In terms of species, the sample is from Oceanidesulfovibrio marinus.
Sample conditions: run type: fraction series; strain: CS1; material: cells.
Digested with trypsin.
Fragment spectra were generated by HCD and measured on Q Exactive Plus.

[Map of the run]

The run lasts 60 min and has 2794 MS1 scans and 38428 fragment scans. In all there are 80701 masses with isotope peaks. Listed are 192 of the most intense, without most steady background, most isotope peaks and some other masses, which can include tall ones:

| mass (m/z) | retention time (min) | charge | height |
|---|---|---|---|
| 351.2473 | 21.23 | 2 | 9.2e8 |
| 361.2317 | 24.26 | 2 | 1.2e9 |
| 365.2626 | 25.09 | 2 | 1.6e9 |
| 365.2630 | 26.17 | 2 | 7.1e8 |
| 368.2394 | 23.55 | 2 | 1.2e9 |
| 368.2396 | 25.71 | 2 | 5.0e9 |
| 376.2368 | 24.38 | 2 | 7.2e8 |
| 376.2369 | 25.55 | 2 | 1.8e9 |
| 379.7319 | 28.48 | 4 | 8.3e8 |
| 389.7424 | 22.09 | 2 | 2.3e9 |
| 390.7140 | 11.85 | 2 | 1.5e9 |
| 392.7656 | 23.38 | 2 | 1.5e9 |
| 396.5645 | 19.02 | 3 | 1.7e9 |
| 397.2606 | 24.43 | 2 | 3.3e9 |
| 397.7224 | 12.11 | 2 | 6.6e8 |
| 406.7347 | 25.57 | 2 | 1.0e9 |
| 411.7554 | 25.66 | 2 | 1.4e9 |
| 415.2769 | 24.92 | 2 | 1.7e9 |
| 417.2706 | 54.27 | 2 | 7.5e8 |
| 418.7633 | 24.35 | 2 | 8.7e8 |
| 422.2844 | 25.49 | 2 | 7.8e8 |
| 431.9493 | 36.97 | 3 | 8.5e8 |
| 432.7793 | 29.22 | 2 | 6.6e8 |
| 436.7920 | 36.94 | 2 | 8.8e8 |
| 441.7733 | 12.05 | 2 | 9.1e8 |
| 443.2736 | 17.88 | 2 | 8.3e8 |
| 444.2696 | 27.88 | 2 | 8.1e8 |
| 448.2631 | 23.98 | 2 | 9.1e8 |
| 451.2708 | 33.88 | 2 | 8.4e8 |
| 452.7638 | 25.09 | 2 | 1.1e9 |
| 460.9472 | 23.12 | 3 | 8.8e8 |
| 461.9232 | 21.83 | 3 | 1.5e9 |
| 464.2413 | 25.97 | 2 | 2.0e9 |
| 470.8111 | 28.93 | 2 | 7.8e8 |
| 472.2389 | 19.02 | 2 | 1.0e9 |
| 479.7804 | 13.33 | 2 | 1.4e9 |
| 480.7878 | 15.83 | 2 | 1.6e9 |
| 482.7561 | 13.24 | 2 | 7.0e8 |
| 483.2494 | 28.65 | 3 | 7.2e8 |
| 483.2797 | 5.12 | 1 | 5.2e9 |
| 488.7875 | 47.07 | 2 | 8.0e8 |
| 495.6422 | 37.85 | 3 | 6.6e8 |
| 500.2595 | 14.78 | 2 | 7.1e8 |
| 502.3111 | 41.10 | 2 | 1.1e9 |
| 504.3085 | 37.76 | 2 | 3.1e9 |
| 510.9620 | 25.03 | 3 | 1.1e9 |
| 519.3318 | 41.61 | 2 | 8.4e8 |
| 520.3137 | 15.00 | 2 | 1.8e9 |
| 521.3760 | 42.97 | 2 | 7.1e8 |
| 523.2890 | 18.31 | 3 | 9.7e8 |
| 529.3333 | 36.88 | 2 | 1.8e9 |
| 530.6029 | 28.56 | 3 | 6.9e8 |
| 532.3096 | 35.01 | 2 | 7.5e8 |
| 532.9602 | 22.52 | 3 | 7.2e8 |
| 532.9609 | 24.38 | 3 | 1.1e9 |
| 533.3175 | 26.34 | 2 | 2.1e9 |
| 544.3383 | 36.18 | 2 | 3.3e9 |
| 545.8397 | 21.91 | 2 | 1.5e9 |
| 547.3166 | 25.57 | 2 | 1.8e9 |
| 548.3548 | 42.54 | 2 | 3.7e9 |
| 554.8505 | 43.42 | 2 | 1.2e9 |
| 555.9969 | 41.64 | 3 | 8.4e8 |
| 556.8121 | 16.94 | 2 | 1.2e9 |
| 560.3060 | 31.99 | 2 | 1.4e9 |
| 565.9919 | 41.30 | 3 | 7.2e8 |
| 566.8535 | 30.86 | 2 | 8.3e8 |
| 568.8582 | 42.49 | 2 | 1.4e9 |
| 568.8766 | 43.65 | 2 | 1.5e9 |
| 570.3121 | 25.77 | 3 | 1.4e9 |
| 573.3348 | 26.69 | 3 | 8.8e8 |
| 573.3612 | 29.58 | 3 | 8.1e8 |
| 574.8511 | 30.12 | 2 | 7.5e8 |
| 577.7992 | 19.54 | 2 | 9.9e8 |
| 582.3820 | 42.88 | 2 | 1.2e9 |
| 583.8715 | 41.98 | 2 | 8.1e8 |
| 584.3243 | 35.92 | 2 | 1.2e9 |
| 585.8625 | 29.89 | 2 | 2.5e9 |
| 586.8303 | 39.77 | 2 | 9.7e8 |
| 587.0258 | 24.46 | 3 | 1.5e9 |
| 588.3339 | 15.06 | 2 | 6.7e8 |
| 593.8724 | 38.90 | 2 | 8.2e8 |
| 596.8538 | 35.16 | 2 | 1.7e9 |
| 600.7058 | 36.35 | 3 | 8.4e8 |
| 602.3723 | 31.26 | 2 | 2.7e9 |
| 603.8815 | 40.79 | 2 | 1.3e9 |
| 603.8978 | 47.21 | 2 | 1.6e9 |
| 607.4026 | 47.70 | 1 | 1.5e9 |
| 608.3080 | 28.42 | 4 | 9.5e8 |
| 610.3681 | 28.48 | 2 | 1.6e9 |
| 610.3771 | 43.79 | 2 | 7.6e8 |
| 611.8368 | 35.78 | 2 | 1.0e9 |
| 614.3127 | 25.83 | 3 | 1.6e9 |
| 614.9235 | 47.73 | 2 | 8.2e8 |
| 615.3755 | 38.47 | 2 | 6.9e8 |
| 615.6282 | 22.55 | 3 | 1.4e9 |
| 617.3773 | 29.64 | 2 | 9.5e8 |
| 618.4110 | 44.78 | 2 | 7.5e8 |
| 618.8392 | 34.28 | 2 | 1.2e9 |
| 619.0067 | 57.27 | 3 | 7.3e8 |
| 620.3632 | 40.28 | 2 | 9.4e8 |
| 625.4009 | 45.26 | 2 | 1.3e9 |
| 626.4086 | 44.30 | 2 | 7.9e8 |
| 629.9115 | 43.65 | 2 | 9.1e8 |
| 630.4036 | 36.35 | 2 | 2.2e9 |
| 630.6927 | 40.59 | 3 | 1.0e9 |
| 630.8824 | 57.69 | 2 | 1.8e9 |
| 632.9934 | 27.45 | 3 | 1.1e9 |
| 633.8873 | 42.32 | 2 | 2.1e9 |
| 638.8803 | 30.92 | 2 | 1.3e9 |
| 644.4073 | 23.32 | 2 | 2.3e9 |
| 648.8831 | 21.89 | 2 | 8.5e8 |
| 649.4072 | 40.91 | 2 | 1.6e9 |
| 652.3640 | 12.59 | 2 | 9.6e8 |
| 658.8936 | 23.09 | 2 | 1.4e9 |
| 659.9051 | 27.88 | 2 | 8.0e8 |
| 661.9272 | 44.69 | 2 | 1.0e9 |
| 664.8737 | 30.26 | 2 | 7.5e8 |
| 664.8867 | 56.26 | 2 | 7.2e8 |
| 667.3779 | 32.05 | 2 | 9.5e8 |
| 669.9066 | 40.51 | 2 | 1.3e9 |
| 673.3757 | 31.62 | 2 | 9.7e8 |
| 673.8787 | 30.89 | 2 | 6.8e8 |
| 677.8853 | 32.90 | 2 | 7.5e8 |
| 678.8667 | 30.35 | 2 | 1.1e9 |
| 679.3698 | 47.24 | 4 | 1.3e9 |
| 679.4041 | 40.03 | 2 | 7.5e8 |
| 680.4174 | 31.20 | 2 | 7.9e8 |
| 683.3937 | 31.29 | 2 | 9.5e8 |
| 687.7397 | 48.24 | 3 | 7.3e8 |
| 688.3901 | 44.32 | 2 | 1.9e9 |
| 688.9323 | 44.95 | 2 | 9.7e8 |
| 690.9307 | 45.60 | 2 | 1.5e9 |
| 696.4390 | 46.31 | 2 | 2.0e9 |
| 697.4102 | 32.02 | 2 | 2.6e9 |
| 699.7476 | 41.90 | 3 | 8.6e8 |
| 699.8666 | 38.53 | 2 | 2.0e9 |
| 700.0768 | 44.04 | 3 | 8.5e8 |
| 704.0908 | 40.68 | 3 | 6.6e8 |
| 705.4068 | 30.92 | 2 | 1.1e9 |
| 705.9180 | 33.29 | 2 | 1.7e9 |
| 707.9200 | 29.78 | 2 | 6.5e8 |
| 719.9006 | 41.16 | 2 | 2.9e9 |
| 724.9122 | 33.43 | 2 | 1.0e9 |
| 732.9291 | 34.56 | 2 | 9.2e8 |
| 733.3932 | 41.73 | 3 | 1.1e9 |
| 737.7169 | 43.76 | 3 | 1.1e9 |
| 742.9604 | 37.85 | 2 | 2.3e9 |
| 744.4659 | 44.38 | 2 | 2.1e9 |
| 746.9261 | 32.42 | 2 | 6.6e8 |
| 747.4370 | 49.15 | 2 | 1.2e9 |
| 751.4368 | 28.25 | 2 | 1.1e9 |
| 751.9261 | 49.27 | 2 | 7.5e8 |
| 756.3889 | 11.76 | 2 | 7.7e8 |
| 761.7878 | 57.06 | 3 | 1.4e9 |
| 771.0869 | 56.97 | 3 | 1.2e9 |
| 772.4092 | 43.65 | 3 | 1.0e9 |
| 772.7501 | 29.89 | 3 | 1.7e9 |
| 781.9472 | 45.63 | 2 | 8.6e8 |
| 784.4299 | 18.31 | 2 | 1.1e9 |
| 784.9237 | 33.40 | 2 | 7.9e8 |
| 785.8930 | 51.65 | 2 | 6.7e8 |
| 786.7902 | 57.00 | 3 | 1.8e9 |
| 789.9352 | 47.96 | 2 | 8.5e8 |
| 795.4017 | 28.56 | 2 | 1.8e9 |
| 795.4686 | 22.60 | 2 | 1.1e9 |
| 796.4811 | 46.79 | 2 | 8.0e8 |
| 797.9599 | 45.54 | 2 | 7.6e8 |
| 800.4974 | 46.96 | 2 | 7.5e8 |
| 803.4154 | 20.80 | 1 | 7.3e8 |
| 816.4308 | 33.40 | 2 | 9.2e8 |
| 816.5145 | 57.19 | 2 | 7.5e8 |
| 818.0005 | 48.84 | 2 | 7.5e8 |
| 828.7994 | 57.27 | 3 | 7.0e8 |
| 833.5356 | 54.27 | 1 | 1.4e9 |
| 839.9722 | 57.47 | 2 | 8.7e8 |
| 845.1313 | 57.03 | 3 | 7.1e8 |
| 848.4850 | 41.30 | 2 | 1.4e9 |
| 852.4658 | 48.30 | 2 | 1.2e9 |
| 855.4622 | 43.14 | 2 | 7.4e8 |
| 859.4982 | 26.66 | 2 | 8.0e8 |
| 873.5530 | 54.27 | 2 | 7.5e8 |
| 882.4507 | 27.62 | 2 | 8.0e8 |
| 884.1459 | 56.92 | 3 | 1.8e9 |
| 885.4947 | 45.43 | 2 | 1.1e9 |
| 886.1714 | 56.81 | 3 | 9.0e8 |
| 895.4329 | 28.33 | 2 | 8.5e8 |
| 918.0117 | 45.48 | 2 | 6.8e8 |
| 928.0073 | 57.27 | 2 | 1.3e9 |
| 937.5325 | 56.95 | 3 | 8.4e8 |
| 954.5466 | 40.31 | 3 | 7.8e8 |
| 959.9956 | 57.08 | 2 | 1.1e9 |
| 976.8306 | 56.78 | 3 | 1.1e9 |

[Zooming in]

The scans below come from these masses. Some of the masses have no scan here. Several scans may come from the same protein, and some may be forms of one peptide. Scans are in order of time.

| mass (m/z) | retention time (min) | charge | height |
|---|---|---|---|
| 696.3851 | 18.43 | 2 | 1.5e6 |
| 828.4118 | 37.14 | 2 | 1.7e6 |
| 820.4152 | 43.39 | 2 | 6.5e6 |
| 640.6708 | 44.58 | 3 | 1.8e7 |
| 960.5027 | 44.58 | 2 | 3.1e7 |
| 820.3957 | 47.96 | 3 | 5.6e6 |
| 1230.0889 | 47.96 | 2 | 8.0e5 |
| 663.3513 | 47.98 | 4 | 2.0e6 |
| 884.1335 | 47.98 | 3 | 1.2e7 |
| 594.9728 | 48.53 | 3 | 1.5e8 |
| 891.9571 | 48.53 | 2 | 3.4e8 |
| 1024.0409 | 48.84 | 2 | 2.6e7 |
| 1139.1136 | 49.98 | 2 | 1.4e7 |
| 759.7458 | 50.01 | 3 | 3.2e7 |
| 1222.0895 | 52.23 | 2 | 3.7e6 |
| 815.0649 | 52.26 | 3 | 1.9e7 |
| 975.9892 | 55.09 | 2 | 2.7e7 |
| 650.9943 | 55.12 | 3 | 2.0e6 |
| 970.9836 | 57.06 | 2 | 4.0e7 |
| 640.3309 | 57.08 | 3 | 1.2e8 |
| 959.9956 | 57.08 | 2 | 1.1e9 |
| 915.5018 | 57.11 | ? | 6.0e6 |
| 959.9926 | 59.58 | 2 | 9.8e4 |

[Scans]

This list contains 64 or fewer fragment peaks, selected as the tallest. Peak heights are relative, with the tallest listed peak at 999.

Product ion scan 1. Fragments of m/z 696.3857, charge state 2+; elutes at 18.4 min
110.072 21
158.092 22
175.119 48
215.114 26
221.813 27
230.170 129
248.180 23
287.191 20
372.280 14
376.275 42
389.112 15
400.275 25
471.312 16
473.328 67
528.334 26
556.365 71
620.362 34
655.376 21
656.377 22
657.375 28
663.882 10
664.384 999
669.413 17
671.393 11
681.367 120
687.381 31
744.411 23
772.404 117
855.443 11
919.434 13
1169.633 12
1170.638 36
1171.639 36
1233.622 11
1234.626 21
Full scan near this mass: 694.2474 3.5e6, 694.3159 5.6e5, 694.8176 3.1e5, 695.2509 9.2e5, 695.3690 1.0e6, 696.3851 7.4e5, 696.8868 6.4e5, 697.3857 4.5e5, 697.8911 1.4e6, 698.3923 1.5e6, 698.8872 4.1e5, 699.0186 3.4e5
Peaks accounted for: 230.170 = tag ion | 287.191 = b1 | 372.280 = a2 | 376.275 = y1 | 400.275 = b2 | 473.328 = y2 | 528.334 = b3 | 556.365 = y3-CH4SO | 620.362 = y3 | 657.375 = b4 | 664.384 = precursor-CH4SO^2+ | 671.393 = y4-CH4SO | 687.381 = precursor-H2O^2+ | 744.411 = a5 | 772.404 = b5 | 855.443 = b6-CH4SO | 919.434 = b6
Candidate: [TMT6plex]-GLQEDM[Oxidation]PK[TMT6plex] (99%)
From: Glycine betaine ABC transporter substrate-binding protein (DQK91_03140, A0A6P1ZJF1)

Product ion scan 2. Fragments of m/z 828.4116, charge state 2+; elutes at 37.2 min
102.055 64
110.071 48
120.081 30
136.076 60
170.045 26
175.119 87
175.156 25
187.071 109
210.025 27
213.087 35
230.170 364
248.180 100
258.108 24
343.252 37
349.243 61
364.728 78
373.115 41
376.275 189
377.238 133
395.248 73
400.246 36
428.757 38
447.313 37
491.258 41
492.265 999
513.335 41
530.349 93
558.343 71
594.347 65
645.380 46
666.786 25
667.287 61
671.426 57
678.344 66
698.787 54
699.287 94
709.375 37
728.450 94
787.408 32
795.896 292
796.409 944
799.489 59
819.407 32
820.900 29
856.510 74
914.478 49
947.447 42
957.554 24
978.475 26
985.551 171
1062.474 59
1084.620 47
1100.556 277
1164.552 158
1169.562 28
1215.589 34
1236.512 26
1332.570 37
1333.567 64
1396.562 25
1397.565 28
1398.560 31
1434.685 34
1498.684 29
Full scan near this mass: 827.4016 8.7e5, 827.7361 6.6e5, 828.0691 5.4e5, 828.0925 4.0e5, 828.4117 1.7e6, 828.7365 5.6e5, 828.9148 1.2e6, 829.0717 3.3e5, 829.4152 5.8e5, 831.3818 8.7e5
Peaks accounted for: 120.081 = imm F | 230.170 = tag ion | 349.243 = a1 | 376.275 = y1 | 377.238 = b1 | 447.313 = y2 | 492.265 = b2 | 530.349 = y3-CH4SO | 594.347 = y3 | 645.380 = y4-CH4SO | 678.344 = b3 | 709.375 = y4 | 796.409 = precursor-CH4SO^2+ | 819.407 = precursor-H2O^2+ | 914.478 = y7-CH4SO | 947.447 = b6 | 978.475 = y7 | 1062.474 = b7 | 1100.556 = y8-CH4SO | 1164.552 = y8 | 1215.589 = y9-CH4SO
Candidate: [TMT6plex]-FN[Deamidated]WGPDDM[Oxidation]AK[TMT6plex] (99%)
From: Glycine betaine ABC transporter substrate-binding protein (DQK91_03140, A0A6P1ZJF1)

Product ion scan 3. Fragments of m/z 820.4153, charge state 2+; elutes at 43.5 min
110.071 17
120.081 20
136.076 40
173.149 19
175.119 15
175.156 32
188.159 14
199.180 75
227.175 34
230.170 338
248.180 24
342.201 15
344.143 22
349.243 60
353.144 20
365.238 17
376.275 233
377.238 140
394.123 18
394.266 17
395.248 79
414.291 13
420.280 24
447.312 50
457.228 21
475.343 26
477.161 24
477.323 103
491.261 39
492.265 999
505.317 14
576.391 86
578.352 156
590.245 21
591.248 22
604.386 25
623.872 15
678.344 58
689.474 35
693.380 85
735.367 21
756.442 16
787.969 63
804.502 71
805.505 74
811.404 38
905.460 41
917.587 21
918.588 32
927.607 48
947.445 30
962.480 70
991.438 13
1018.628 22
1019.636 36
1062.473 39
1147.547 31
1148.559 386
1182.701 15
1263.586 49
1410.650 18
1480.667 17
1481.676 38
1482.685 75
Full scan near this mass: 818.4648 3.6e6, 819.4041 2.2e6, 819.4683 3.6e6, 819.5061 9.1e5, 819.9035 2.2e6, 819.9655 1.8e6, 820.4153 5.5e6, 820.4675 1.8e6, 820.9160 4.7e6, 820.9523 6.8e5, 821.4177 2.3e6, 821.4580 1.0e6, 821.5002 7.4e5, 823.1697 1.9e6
Against scan 2, this peptide measures about 15.99 Da lighter. Recurring here: scan 2's b1, b2, b3, b6, b7, y1 and y2. Shifted by that mass: scan 2's y3 to 578.352, y4 to 693.380, y7 to 962.480, y8 to 1148.559.
Peaks accounted for: 120.081 = imm F | 230.170 = tag ion | 349.243 = a1 | 376.275 = y1 | 377.238 = b1 | 447.312 = y2 | 492.265 = b2 | 578.352 = y3 | 678.344 = b3 | 693.380 = y4 | 735.367 = b4 | 811.404 = precursor-H2O^2+ | 905.460 = y6 | 947.445 = b6 | 962.480 = y7 | 1062.473 = b7 | 1148.559 = y8 | 1263.586 = y9
Candidate: [TMT6plex]-FN[Deamidated]WGPDDMAK[TMT6plex] (99%)
From: Glycine betaine ABC transporter substrate-binding protein (DQK91_03140, A0A6P1ZJF1)

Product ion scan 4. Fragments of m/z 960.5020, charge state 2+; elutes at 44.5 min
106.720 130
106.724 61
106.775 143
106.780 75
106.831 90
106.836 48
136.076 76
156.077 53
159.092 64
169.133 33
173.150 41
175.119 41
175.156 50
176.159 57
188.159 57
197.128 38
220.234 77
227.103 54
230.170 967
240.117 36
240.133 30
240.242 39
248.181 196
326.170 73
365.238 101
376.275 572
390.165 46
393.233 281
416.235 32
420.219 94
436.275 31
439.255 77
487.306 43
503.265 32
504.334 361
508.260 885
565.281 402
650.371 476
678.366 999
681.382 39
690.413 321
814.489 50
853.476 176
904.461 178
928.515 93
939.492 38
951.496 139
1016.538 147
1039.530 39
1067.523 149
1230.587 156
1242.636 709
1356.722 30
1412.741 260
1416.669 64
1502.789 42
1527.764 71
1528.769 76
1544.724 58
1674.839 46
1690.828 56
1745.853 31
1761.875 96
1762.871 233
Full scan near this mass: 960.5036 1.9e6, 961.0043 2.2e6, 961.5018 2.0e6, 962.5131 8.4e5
Peaks accounted for: 136.076 = imm Y | 159.092 = imm W | 227.103 = internal-PE | 230.170 = tag ion | 365.238 = a1 | 376.275 = y1 | 390.165 = internal-PEY | 393.233 = b1 | 487.306 = y2-NH3 | 504.334 = y2 | 508.260 = b2 | 565.281 = b3 | 650.371 = a4 | 678.366 = b4 | 690.413 = y3 | 853.476 = y4 | 904.461 = b6 | 951.496 = precursor-H2O^2+ | 1016.538 = y5 | 1039.530 = a7 | 1067.523 = b7 | 1230.587 = b8 | 1242.636 = y7 | 1412.741 = y9 | 1416.669 = b9 | 1527.764 = y10 | 1528.769 = y10 13C | 1544.724 = b10
Candidate: [TMT6plex]-YDGLPEYYWQK[TMT6plex] (99%)
From: SufD family Fe-S cluster assembly protein (DQK91_11755, A0A6P1ZIQ2)

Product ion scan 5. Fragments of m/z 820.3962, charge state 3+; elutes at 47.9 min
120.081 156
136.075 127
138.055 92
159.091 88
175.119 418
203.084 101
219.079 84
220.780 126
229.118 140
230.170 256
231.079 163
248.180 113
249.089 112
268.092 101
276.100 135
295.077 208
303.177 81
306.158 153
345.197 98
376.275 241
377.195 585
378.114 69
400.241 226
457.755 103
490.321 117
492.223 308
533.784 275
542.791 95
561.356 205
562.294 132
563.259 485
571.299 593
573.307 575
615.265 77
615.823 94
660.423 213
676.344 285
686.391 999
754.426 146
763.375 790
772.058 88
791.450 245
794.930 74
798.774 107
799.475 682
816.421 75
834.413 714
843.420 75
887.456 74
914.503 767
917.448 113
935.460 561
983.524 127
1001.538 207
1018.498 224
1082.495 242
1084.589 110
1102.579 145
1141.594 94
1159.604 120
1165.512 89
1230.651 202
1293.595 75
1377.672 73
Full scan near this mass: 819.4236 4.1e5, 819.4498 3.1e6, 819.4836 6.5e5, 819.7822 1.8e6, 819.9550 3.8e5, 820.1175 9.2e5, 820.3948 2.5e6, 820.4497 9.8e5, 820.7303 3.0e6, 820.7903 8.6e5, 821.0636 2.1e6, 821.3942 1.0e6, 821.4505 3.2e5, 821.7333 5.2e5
Peaks accounted for: 175.119 = y1 | 203.084 = internal-AM | 219.079 = internal-AM[Oxidation] | 229.118 = internal-LD | 230.170 = tag ion | 231.079 = internal-M[Oxidation]T-H2O | 249.089 = internal-M[Oxidation]T | 276.100 = internal-GAM[Oxidation] | 295.077 = internal-M[Oxidation]M[Oxidation] | 306.158 = y2 | 345.197 = b1 | 377.195 = y3 | 492.223 = y4 | 563.259 = y5 | 573.307 = b3 | 615.265 = y11^2+ | 676.344 = y6 | 686.391 = b4 | 763.375 = y7 | 799.475 = b5 | 834.413 = y8 | 914.503 = b6 | 917.448 = y9-H2O | 935.460 = y9 | 983.524 = b7-H2O | 1001.538 = b7 | 1018.498 = y10-CH4SO | 1082.495 = y10 | 1102.579 = b8 | 1141.594 = b9-H2O | 1159.604 = b9 | 1293.595 = y13-CH4SO | 1377.672 = b11
Candidate: [TMT6plex]-DLDLIDSTGAM[Oxidation]M[Oxidation]TASLADAMR (99%)
From: Glycine betaine ABC transporter substrate-binding protein (DQK91_03140, A0A6P1ZJF1)

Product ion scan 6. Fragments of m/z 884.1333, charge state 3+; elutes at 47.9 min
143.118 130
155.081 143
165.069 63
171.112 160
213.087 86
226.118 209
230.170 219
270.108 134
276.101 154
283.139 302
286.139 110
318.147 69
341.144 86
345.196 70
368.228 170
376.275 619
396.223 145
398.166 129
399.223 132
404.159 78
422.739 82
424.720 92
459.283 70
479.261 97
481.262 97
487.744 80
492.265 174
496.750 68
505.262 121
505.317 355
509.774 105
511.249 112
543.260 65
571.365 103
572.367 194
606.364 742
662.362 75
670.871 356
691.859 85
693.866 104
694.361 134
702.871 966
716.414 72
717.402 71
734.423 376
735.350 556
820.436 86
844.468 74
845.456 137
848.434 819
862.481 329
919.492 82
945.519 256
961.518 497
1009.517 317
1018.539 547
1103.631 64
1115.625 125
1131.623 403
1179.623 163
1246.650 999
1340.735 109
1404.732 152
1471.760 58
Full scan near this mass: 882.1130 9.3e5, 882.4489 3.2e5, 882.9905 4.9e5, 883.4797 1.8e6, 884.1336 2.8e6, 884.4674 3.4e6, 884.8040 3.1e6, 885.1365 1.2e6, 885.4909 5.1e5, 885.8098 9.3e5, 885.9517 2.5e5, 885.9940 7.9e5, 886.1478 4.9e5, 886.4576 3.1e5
Peaks accounted for: 143.118 = internal-IG-CO | 155.081 = internal-PG | 171.112 = internal-IG | 213.087 = internal-DP | 226.118 = internal-PGA | 230.170 = tag ion | 270.108 = internal-DPG | 276.101 = internal-M[Oxidation]Q | 283.139 = internal-PGAG | 286.139 = internal-GID | 318.147 = internal-GIM[Oxidation] | 341.144 = internal-DPGA | 376.275 = y1 | 396.223 = internal-PGAGI | 399.223 = internal-IGID | 404.159 = internal-M[Oxidation]QQ | 422.739 = y5-H2O^2+ | 492.265 = b2 | 496.750 = y6-NH3^2+ | 505.262 = y6^2+ | 505.317 = y2 | 543.260 = internal-PGAGIM[Oxidation] | 606.364 = y3 | 670.871 = y11-CH4SO^2+ | 693.866 = y11-H2O^2+ | 694.361 = y11-NH3^2+ | 702.871 = y11^2+ | 716.414 = y4-H2O | 717.402 = y4-NH3 | 734.423 = y4 | 735.350 = b4 | 820.436 = a5 | 844.468 = y5-H2O | 845.456 = y5-NH3 | 848.434 = b5 | 862.481 = y5 | 945.519 = y6-CH4SO | 961.518 = b6 | 1009.517 = y6 | 1018.539 = b7 | 1103.631 = a8 | 1115.625 = y8-CH4SO | 1131.623 = b8 | 1179.623 = y8 | 1246.650 = b9 | 1340.735 = y11-CH4SO | 1404.732 = y11 | 1471.760 = b12
Candidate: [TMT6plex]-FDNEIIGIDPGAGIM[Oxidation]QQTEK[TMT6plex] (99%)
From: Glycine betaine ABC transporter substrate-binding protein (DQK91_03140, A0A6P1ZJF1)

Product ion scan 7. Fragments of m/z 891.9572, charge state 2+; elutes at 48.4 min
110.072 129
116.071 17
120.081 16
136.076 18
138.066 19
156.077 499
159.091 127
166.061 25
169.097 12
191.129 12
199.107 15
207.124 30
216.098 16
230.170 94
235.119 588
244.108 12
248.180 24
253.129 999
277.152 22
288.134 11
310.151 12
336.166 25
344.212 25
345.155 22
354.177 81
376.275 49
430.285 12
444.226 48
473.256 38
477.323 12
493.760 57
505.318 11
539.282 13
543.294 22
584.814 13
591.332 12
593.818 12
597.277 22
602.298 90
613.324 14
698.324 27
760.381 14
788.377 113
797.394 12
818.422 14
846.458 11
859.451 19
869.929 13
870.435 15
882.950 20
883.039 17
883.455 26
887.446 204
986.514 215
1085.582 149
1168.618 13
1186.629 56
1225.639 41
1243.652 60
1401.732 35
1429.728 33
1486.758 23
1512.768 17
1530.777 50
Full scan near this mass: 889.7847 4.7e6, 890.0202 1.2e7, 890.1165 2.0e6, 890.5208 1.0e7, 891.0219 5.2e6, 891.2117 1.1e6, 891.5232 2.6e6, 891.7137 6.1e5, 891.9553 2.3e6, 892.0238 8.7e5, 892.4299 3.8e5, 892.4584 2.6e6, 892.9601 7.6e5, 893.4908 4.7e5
Peaks accounted for: 110.072 = imm H | 138.066 = y1-H2O | 156.077 = y1 | 159.091 = imm W | 199.107 = internal-TP | 230.170 = tag ion | 235.119 = y2-H2O | 244.108 = internal-GW | 253.129 = y2 | 288.134 = internal-WT | 336.166 = y3-H2O | 344.212 = b1 | 345.155 = internal-TGW | 354.177 = y3 | 444.226 = internal-VTGW | 473.256 = b2 | 597.277 = y5 | 602.298 = b3 | 698.324 = y6 | 760.381 = a4 | 788.377 = b4 | 797.394 = y7 | 859.451 = a5 | 882.950 = precursor-H2O^2+ | 883.455 = precursor-H2O^2+ 13C | 887.446 = b5 | 986.514 = b6 | 1085.582 = b7 | 1168.618 = b8-H2O | 1186.629 = b8 | 1225.639 = b9-H2O | 1243.652 = b9 | 1401.732 = a10 | 1429.728 = b10 | 1512.768 = b11-H2O | 1530.777 = b11
Candidate: [TMT6plex]-NEEWVVVTGWTPH (99%)
From: Glycine betaine ABC transporter substrate-binding protein (DQK91_03140, A0A6P1ZJF1)

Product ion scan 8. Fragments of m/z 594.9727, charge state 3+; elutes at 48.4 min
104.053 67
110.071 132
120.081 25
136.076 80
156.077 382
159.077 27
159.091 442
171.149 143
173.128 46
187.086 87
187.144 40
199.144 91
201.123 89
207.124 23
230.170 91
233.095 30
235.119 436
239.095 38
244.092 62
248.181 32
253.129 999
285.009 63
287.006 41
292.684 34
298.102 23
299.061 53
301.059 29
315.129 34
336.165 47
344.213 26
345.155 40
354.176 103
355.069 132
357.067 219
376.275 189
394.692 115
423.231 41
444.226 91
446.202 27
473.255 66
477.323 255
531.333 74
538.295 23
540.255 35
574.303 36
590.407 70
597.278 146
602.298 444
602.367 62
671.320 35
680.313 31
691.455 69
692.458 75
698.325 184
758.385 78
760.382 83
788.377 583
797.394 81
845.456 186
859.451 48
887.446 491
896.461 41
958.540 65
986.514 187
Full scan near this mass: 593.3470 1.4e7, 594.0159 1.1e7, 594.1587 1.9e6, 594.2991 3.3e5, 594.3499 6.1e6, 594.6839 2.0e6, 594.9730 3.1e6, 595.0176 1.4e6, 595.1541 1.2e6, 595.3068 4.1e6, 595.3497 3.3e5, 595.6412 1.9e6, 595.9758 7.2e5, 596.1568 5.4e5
The same neutral mass as scan 7, in a different charge state and at about the same time. Recurring here: that scan's b5, b6, y1, y2, y3, y5, y6 and y7.
Peaks accounted for: 110.071 = imm H | 156.077 = y1 | 159.077 = internal-TG | 159.091 = imm W | 171.149 = internal-VV-CO | 173.128 = internal-VT-CO | 199.144 = internal-VV | 201.123 = internal-VT | 230.170 = tag ion | 235.119 = y2-H2O | 253.129 = y2 | 336.165 = y3-H2O | 344.213 = b1 | 345.155 = internal-TGW | 354.176 = y3 | 444.226 = internal-VTGW | 446.202 = internal-TGWT | 473.255 = b2 | 540.255 = y4 | 574.303 = a3 | 597.278 = y5 | 602.298 = b3 | 680.313 = y6-H2O | 698.325 = y6 | 760.382 = a4 | 788.377 = b4 | 797.394 = y7 | 859.451 = a5 | 887.446 = b5 | 896.461 = y8 | 986.514 = b6
Candidate: [TMT6plex]-NEEWVVVTGWTPH (99%)
From: Glycine betaine ABC transporter substrate-binding protein (DQK91_03140, A0A6P1ZJF1)

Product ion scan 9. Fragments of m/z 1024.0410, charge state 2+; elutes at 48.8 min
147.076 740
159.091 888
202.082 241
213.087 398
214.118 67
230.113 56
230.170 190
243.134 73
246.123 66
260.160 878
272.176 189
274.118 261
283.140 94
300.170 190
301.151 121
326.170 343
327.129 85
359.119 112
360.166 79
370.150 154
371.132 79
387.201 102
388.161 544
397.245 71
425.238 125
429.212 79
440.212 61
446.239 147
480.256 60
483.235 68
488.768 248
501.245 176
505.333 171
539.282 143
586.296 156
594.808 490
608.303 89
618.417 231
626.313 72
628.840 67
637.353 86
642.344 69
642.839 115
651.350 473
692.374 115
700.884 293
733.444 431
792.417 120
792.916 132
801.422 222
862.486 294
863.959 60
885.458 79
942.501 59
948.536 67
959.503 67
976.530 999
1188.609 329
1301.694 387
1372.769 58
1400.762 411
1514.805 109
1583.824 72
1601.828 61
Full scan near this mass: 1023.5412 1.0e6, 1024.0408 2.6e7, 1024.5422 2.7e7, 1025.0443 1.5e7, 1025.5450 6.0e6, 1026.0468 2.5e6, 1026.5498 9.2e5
Peaks accounted for: 147.076 = y1 | 159.091 = imm W | 202.082 = internal-NS | 213.087 = internal-PD | 214.118 = internal-VN | 230.170 = tag ion | 243.134 = y2-NH3 | 246.123 = internal-SW-CO | 260.160 = y2 | 272.176 = internal-WL-CO | 274.118 = internal-SW | 283.140 = internal-VNS-H2O | 300.170 = internal-WL | 301.151 = internal-VNS | 326.170 = internal-PDL | 327.129 = internal-NPD | 359.119 = internal-DEN | 370.150 = internal-NSW-H2O | 387.201 = internal-SWL | 388.161 = internal-NSW | 425.238 = internal-PDLV | 429.212 = y3-NH3 | 440.212 = internal-NPDL | 446.239 = y3 | 501.245 = internal-NSWL | 505.333 = b2 | 539.282 = internal-PDLVN | 586.296 = b8-NH3^2+ | 594.808 = b8^2+ | 618.417 = b3 | 626.313 = internal-PDLVNS | 642.344 = b9-H2O^2+ | 642.839 = b9-NH3^2+ | 651.350 = b9^2+ | 692.374 = b10-NH3^2+ | 700.884 = b10^2+ | 733.444 = b4 | 792.417 = b12-H2O^2+ | 792.916 = b12-NH3^2+ | 801.422 = b12^2+ | 862.486 = b5 | 885.458 = b13-H2O^2+ | 948.536 = a6 | 959.503 = b6-NH3 | 976.530 = b6 | 1188.609 = b8 | 1301.694 = b9 | 1372.769 = a10 | 1400.762 = b10 | 1514.805 = b11 | 1583.824 = b12-H2O | 1601.828 = b12
Candidate: K[TMT6plex]FIDENPDLVNSWLQ (95%); [TMT6plex]-KFIDENPDLVNSWLQ (5%)
From: Glycine betaine ABC transporter substrate-binding protein (DQK91_03140, A0A6P1ZJF1)

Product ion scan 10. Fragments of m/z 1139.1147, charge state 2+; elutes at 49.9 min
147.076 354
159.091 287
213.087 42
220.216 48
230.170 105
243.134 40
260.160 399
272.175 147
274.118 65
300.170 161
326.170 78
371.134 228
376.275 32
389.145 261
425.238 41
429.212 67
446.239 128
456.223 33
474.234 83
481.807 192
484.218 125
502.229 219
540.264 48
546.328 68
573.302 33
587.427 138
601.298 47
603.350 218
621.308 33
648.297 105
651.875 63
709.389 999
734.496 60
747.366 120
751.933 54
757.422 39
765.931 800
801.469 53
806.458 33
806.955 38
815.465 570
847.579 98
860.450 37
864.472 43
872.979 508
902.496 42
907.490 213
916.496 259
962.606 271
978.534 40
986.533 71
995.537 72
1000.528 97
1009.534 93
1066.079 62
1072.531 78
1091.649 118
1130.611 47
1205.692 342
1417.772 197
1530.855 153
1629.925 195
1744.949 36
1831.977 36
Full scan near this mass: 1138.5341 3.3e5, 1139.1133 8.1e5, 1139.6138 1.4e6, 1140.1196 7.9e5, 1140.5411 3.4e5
Compared with scan 9, the neutral mass is about 230.15 Da heavier. The peaks in common include that scan's y1, y2 and y3. Moved by the same mass, divided by the ion's charge: scan 9's b11 to 1744.949, b12 to 1831.977, b12^2+ to 916.496.
Peaks accounted for: 147.076 = y1 | 159.091 = imm W | 213.087 = internal-PD | 230.170 = tag ion | 243.134 = y2-NH3 | 260.160 = y2 | 272.175 = internal-WL-CO | 274.118 = internal-SW | 300.170 = internal-WL | 326.170 = internal-PDL | 371.134 = internal-N[Deamidated]SW-H2O | 389.145 = internal-N[Deamidated]SW | 425.238 = internal-PDLV | 429.212 = y3-NH3 | 446.239 = y3 | 502.229 = internal-N[Deamidated]SWL | 540.264 = internal-PDLVN[Deamidated] | 587.427 = b1 | 648.297 = y5 | 651.875 = b7^2+ | 709.389 = b8^2+ | 734.496 = b2 | 747.366 = y6 | 757.422 = b9-NH3^2+ | 765.931 = b9^2+ | 806.458 = b10-H2O^2+ | 806.955 = b10-NH3^2+ | 815.465 = b10^2+ | 847.579 = b3 | 860.450 = y7 | 864.472 = b11-NH3^2+ | 872.979 = b11^2+ | 907.490 = b12-H2O^2+ | 916.496 = b12^2+ | 962.606 = b4 | 1000.528 = b13-H2O^2+ | 1009.534 = b13^2+ | 1066.079 = b14^2+ | 1072.531 = y9 | 1091.649 = b5 | 1205.692 = b6 | 1417.772 = b8 | 1530.855 = b9 | 1629.925 = b10 | 1744.949 = b11 | 1831.977 = b12
Candidate: [TMT6plex]-K[TMT6plex]FIDENPDLVN[Deamidated]SWLQ (99%)
From: Glycine betaine ABC transporter substrate-binding protein (DQK91_03140, A0A6P1ZJF1)

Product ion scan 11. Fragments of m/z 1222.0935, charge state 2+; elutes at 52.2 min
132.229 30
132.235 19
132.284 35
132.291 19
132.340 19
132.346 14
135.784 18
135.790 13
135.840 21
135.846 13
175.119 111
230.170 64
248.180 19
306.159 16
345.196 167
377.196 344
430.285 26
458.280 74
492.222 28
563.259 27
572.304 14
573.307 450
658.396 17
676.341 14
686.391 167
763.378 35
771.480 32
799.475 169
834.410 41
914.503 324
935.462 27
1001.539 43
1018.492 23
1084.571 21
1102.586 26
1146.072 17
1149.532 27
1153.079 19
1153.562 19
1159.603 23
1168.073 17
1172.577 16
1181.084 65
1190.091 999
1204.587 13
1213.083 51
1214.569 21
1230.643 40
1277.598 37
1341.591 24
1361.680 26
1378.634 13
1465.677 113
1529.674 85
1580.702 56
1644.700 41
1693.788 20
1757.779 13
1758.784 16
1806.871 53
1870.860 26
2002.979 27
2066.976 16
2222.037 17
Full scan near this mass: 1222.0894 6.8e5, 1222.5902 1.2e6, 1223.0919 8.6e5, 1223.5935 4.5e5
Against scan 5, the neutral mass is about 15.99 Da lighter. Recurring here: that scan's y2, y3, y4, y5, y6, y7, y8 and y9. Shifted by that mass: that scan's b11 to 1361.680.
Peaks accounted for: 175.119 = y1 | 230.170 = tag ion | 306.159 = y2 | 345.196 = b1 | 377.196 = y3 | 430.285 = a2 | 458.280 = b2 | 492.222 = y4 | 563.259 = y5 | 573.307 = b3 | 658.396 = a4 | 676.341 = y6 | 686.391 = b4 | 763.378 = y7 | 771.480 = a5 | 799.475 = b5 | 834.410 = y8 | 914.503 = b6 | 935.462 = y9 | 1001.539 = b7 | 1018.492 = y10-CH4SO | 1084.571 = b8-H2O | 1102.586 = b8 | 1149.532 = y11-CH4SO | 1159.603 = b9 | 1190.091 = precursor-CH4SO^2+ | 1213.083 = precursor-H2O^2+ | 1230.643 = b10 | 1277.598 = y13-CH4SO | 1341.591 = y13 | 1361.680 = b11 | 1378.634 = y14-CH4SO | 1465.677 = y15-CH4SO | 1529.674 = y15 | 1580.702 = y16-CH4SO | 1644.700 = y16 | 1693.788 = y17-CH4SO | 1757.779 = y17 | 1758.784 = y17 13C | 1806.871 = y18-CH4SO | 1870.860 = y18 | 2002.979 = b18-CH4SO | 2066.976 = b18
Candidate: [TMT6plex]-DLDLIDSTGAMM[Oxidation]TASLADAMR (90%); [TMT6plex]-DLDLIDSTGAM[Oxidation]MTASLADAMR (5%)
From: Glycine betaine ABC transporter substrate-binding protein (DQK91_03140, A0A6P1ZJF1)

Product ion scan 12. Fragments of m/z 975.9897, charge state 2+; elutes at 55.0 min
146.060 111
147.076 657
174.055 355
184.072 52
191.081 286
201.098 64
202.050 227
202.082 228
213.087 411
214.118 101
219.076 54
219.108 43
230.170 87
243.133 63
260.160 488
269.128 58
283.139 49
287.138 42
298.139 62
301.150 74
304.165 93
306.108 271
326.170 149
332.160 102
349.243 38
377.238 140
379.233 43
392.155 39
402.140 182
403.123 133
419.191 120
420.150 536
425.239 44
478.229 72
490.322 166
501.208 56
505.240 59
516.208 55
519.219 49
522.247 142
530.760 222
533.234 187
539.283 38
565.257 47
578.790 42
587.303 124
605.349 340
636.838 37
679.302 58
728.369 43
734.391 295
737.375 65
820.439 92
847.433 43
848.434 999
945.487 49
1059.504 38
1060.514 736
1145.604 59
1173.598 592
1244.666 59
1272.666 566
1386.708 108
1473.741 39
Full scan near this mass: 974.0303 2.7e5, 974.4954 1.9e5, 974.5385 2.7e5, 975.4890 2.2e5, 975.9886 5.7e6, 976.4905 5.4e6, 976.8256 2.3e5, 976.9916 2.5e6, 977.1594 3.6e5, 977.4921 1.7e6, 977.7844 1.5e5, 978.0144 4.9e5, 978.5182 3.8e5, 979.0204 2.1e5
Peaks accounted for: 147.076 = y1 | 184.072 = internal-NS-H2O | 202.082 = internal-NS | 213.087 = internal-PD | 214.118 = internal-VN | 230.170 = tag ion | 243.133 = y2-NH3 | 260.160 = y2 | 283.139 = internal-VNS-H2O | 301.150 = internal-VNS | 304.165 = internal-W[Dioxidation]L-CO | 306.108 = internal-SW[Dioxidation] | 326.170 = internal-PDL | 332.160 = internal-W[Dioxidation]L | 349.243 = a1 | 377.238 = b1 | 402.140 = internal-NSW[Dioxidation]-H2O | 419.191 = internal-SW[Dioxidation]L | 420.150 = internal-NSW[Dioxidation] | 425.239 = internal-PDLV | 478.229 = y3 | 490.322 = b2 | 519.219 = internal-VNSW[Dioxidation] | 533.234 = internal-NSW[Dioxidation]L | 539.283 = internal-PDLVN | 565.257 = y4 | 605.349 = b3 | 679.302 = y5 | 734.391 = b4 | 820.439 = a5 | 848.434 = b5 | 945.487 = b6 | 1060.514 = b7 | 1145.604 = a8 | 1173.598 = b8 | 1244.666 = a9 | 1272.666 = b9 | 1386.708 = b10 | 1473.741 = b11
Candidate: [TMT6plex]-FIDENPDLVNSW[Dioxidation]LQ (90%)
From: Glycine betaine ABC transporter substrate-binding protein (DQK91_03140, A0A6P1ZJF1)

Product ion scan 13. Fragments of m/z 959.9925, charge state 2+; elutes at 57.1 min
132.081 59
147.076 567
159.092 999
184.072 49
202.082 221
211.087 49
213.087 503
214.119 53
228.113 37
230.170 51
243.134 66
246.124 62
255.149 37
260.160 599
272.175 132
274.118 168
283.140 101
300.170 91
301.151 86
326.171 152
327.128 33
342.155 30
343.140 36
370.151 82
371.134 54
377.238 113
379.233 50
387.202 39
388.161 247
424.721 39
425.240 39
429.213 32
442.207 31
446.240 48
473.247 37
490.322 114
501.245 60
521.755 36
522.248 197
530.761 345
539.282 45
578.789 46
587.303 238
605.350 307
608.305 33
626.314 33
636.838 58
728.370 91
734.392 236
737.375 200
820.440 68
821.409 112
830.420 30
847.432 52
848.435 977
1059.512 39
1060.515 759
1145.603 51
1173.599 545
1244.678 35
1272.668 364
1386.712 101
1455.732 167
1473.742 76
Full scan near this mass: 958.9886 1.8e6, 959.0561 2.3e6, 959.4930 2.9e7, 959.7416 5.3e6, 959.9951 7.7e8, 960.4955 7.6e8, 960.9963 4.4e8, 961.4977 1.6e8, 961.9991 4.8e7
Against scan 12, this peptide measures about 31.99 Da lighter. Recurring here: scan 12's b5, b7, b8, b9, b10, b11, y1 and y2. Shifted by that mass: that scan's y3 to 446.240.
Peaks accounted for: 147.076 = y1 | 159.092 = imm W | 184.072 = internal-NS-H2O | 202.082 = internal-NS | 213.087 = internal-PD | 214.119 = internal-VN | 230.170 = tag ion | 243.134 = y2-NH3 | 246.124 = internal-SW-CO | 260.160 = y2 | 272.175 = internal-WL-CO | 274.118 = internal-SW | 283.140 = internal-VNS-H2O | 300.170 = internal-WL | 301.151 = internal-VNS | 326.171 = internal-PDL | 327.128 = internal-NPD | 370.151 = internal-NSW-H2O | 377.238 = b1 | 387.202 = internal-SWL | 388.161 = internal-NSW | 425.240 = internal-PDLV | 429.213 = y3-NH3 | 446.240 = y3 | 490.322 = b2 | 501.245 = internal-NSWL | 539.282 = internal-PDLVN | 605.350 = b3 | 626.314 = internal-PDLVNS | 728.370 = y6-H2O | 734.392 = b4 | 820.440 = a5 | 830.420 = b5-H2O | 848.435 = b5 | 1060.515 = b7 | 1145.603 = a8 | 1173.599 = b8 | 1244.678 = a9 | 1272.668 = b9 | 1386.712 = b10 | 1455.732 = b11-H2O | 1473.742 = b11
Candidate: [TMT6plex]-FIDENPDLVNSWLQ (99%)
From: Glycine betaine ABC transporter substrate-binding protein (DQK91_03140, A0A6P1ZJF1)

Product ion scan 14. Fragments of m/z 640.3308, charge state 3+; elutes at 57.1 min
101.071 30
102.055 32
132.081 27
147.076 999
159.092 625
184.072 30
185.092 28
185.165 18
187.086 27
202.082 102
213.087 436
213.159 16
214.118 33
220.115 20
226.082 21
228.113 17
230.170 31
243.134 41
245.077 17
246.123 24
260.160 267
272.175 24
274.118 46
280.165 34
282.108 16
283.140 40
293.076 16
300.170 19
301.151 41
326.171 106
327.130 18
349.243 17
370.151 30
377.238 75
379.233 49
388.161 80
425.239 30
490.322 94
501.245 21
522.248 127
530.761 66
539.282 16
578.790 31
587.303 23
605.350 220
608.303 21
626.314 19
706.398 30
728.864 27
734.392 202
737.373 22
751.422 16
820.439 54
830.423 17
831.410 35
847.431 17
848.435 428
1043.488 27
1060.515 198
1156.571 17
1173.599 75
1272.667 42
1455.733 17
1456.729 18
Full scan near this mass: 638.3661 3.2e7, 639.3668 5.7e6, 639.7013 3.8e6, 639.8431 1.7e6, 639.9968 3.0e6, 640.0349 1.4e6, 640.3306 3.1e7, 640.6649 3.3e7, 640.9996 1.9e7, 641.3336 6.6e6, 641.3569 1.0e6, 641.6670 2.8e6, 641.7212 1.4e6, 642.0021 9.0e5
The same neutral mass as scan 13, in a different charge state and at about the same time. Recurring here: scan 13's b3, b4, b5, b7, b8, b9, y1 and y2.
Peaks accounted for: 101.071 = imm Q | 102.055 = imm E | 147.076 = y1 | 159.092 = imm W | 184.072 = internal-NS-H2O | 185.092 = internal-PD-CO | 185.165 = internal-LV-CO | 202.082 = internal-NS | 213.087 = internal-PD | 213.159 = internal-LV | 214.118 = internal-VN | 230.170 = tag ion | 243.134 = y2-NH3 | 245.077 = internal-DE | 246.123 = internal-SW-CO | 260.160 = y2 | 272.175 = internal-WL-CO | 274.118 = internal-SW | 283.140 = internal-VNS-H2O | 300.170 = internal-WL | 301.151 = internal-VNS | 326.171 = internal-PDL | 327.130 = internal-NPD | 349.243 = a1 | 370.151 = internal-NSW-H2O | 377.238 = b1 | 388.161 = internal-NSW | 425.239 = internal-PDLV | 490.322 = b2 | 501.245 = internal-NSWL | 539.282 = internal-PDLVN | 605.350 = b3 | 626.314 = internal-PDLVNS | 706.398 = a4 | 734.392 = b4 | 820.439 = a5 | 830.423 = b5-H2O | 831.410 = b5-NH3 | 848.435 = b5 | 1043.488 = b7-NH3 | 1060.515 = b7 | 1156.571 = b8-NH3 | 1173.599 = b8 | 1272.667 = b9 | 1455.733 = b11-H2O | 1456.729 = b11-H2O 13C
Candidate: [TMT6plex]-FIDENPDLVNSWLQ (99%)
From: Glycine betaine ABC transporter substrate-binding protein (DQK91_03140, A0A6P1ZJF1)

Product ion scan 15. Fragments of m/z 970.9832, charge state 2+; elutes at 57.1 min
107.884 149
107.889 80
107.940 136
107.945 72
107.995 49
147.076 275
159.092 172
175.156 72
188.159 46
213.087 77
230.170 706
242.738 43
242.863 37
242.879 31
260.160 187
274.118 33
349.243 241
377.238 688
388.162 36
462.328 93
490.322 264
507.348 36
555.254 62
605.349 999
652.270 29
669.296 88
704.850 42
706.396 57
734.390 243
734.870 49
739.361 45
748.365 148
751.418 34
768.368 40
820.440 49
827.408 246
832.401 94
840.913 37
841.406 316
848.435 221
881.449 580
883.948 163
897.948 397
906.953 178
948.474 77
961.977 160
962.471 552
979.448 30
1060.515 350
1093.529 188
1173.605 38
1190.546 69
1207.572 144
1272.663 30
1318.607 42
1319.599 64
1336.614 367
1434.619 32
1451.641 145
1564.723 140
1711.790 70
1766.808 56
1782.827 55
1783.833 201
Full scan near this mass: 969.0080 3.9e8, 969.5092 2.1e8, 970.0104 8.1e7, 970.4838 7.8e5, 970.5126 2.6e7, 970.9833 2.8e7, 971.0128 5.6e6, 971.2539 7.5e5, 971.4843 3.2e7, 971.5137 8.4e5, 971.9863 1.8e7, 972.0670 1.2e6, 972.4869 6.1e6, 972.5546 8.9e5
Peaks accounted for: none
Candidate: not identified

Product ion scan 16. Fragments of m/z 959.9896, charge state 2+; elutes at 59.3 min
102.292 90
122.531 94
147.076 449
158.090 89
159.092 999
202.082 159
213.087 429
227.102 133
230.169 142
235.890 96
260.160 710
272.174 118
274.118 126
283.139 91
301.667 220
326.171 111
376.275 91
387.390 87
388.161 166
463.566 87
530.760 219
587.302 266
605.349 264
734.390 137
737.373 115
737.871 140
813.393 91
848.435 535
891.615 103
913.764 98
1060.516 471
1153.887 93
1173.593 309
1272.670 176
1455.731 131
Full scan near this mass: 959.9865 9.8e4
The same precursor as scan 13, but 2 min later. The peaks in common include scan 13's b3, b4, b5, b7, b8, b9, y1 and y2.
Peaks accounted for: 147.076 = y1 | 159.092 = imm W | 202.082 = internal-NS | 213.087 = internal-PD | 230.169 = tag ion | 260.160 = y2 | 274.118 = internal-SW | 326.171 = internal-PDL | 388.161 = internal-NSW | 605.349 = b3 | 734.390 = b4 | 848.435 = b5 | 1060.516 = b7 | 1173.593 = b8 | 1272.670 = b9 | 1455.731 = b11-H2O
Candidate: [TMT6plex]-FIDENPDLVNSWLQ (99%)
From: Glycine betaine ABC transporter substrate-binding protein (DQK91_03140, A0A6P1ZJF1)

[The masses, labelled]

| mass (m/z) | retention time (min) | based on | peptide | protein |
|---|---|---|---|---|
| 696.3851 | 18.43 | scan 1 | [TMT6plex]-GLQEDM[Oxidation]PK[TMT6plex] | Glycine betaine ABC transporter substrate-binding protein (A0A6P1ZJF1) |
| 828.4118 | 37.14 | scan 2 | [TMT6plex]-FN[Deamidated]WGPDDM[Oxidation]AK[TMT6plex] | Glycine betaine ABC transporter substrate-binding protein (A0A6P1ZJF1) |
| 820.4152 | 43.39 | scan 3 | [TMT6plex]-FN[Deamidated]WGPDDMAK[TMT6plex] | Glycine betaine ABC transporter substrate-binding protein (A0A6P1ZJF1) |
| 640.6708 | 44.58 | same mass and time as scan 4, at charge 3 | [TMT6plex]-YDGLPEYYWQK[TMT6plex] | SufD family Fe-S cluster assembly protein (A0A6P1ZIQ2) |
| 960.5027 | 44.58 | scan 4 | [TMT6plex]-YDGLPEYYWQK[TMT6plex] | SufD family Fe-S cluster assembly protein (A0A6P1ZIQ2) |
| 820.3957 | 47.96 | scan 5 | [TMT6plex]-DLDLIDSTGAM[Oxidation]M[Oxidation]TASLADAMR | Glycine betaine ABC transporter substrate-binding protein (A0A6P1ZJF1) |
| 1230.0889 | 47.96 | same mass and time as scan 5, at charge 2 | [TMT6plex]-DLDLIDSTGAM[Oxidation]M[Oxidation]TASLADAMR | Glycine betaine ABC transporter substrate-binding protein (A0A6P1ZJF1) |
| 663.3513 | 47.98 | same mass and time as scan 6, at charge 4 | [TMT6plex]-FDNEIIGIDPGAGIM[Oxidation]QQTEK[TMT6plex] | Glycine betaine ABC transporter substrate-binding protein (A0A6P1ZJF1) |
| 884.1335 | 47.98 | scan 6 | [TMT6plex]-FDNEIIGIDPGAGIM[Oxidation]QQTEK[TMT6plex] | Glycine betaine ABC transporter substrate-binding protein (A0A6P1ZJF1) |
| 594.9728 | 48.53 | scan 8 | [TMT6plex]-NEEWVVVTGWTPH | Glycine betaine ABC transporter substrate-binding protein (A0A6P1ZJF1) |
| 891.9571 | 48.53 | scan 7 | [TMT6plex]-NEEWVVVTGWTPH | Glycine betaine ABC transporter substrate-binding protein (A0A6P1ZJF1) |
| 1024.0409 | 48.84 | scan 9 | K[TMT6plex]FIDENPDLVNSWLQ (site uncertain) | Glycine betaine ABC transporter substrate-binding protein (A0A6P1ZJF1) |
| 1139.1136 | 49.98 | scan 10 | [TMT6plex]-K[TMT6plex]FIDENPDLVN[Deamidated]SWLQ | Glycine betaine ABC transporter substrate-binding protein (A0A6P1ZJF1) |
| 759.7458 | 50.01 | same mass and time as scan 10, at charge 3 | [TMT6plex]-K[TMT6plex]FIDENPDLVN[Deamidated]SWLQ | Glycine betaine ABC transporter substrate-binding protein (A0A6P1ZJF1) |
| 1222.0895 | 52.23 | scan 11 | [TMT6plex]-DLDLIDSTGAMM[Oxidation]TASLADAMR (site uncertain) | Glycine betaine ABC transporter substrate-binding protein (A0A6P1ZJF1) |
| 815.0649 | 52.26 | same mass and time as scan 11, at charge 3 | [TMT6plex]-DLDLIDSTGAMM[Oxidation]TASLADAMR (site uncertain) | Glycine betaine ABC transporter substrate-binding protein (A0A6P1ZJF1) |
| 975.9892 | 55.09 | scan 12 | [TMT6plex]-FIDENPDLVNSW[Dioxidation]LQ | Glycine betaine ABC transporter substrate-binding protein (A0A6P1ZJF1) |
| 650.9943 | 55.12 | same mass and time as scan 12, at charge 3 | [TMT6plex]-FIDENPDLVNSW[Dioxidation]LQ | Glycine betaine ABC transporter substrate-binding protein (A0A6P1ZJF1) |
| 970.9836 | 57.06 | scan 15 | no label | - |
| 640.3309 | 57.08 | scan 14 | [TMT6plex]-FIDENPDLVNSWLQ | Glycine betaine ABC transporter substrate-binding protein (A0A6P1ZJF1) |
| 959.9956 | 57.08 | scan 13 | [TMT6plex]-FIDENPDLVNSWLQ | Glycine betaine ABC transporter substrate-binding protein (A0A6P1ZJF1) |
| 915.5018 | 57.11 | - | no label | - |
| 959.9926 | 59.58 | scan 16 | [TMT6plex]-FIDENPDLVNSWLQ | Glycine betaine ABC transporter substrate-binding protein (A0A6P1ZJF1) |

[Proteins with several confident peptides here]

- Scans 1, 2, 3, 5, 6, 7, 8, 9, 10, 11, 12, 13, 14 and 16: 7 peptides of Glycine betaine ABC transporter substrate-binding protein (DQK91_03140, A0A6P1ZJF1). These scans cover residues 134-153, 162-195, 228-235, 243-252 and 269-283 of its 283 residues.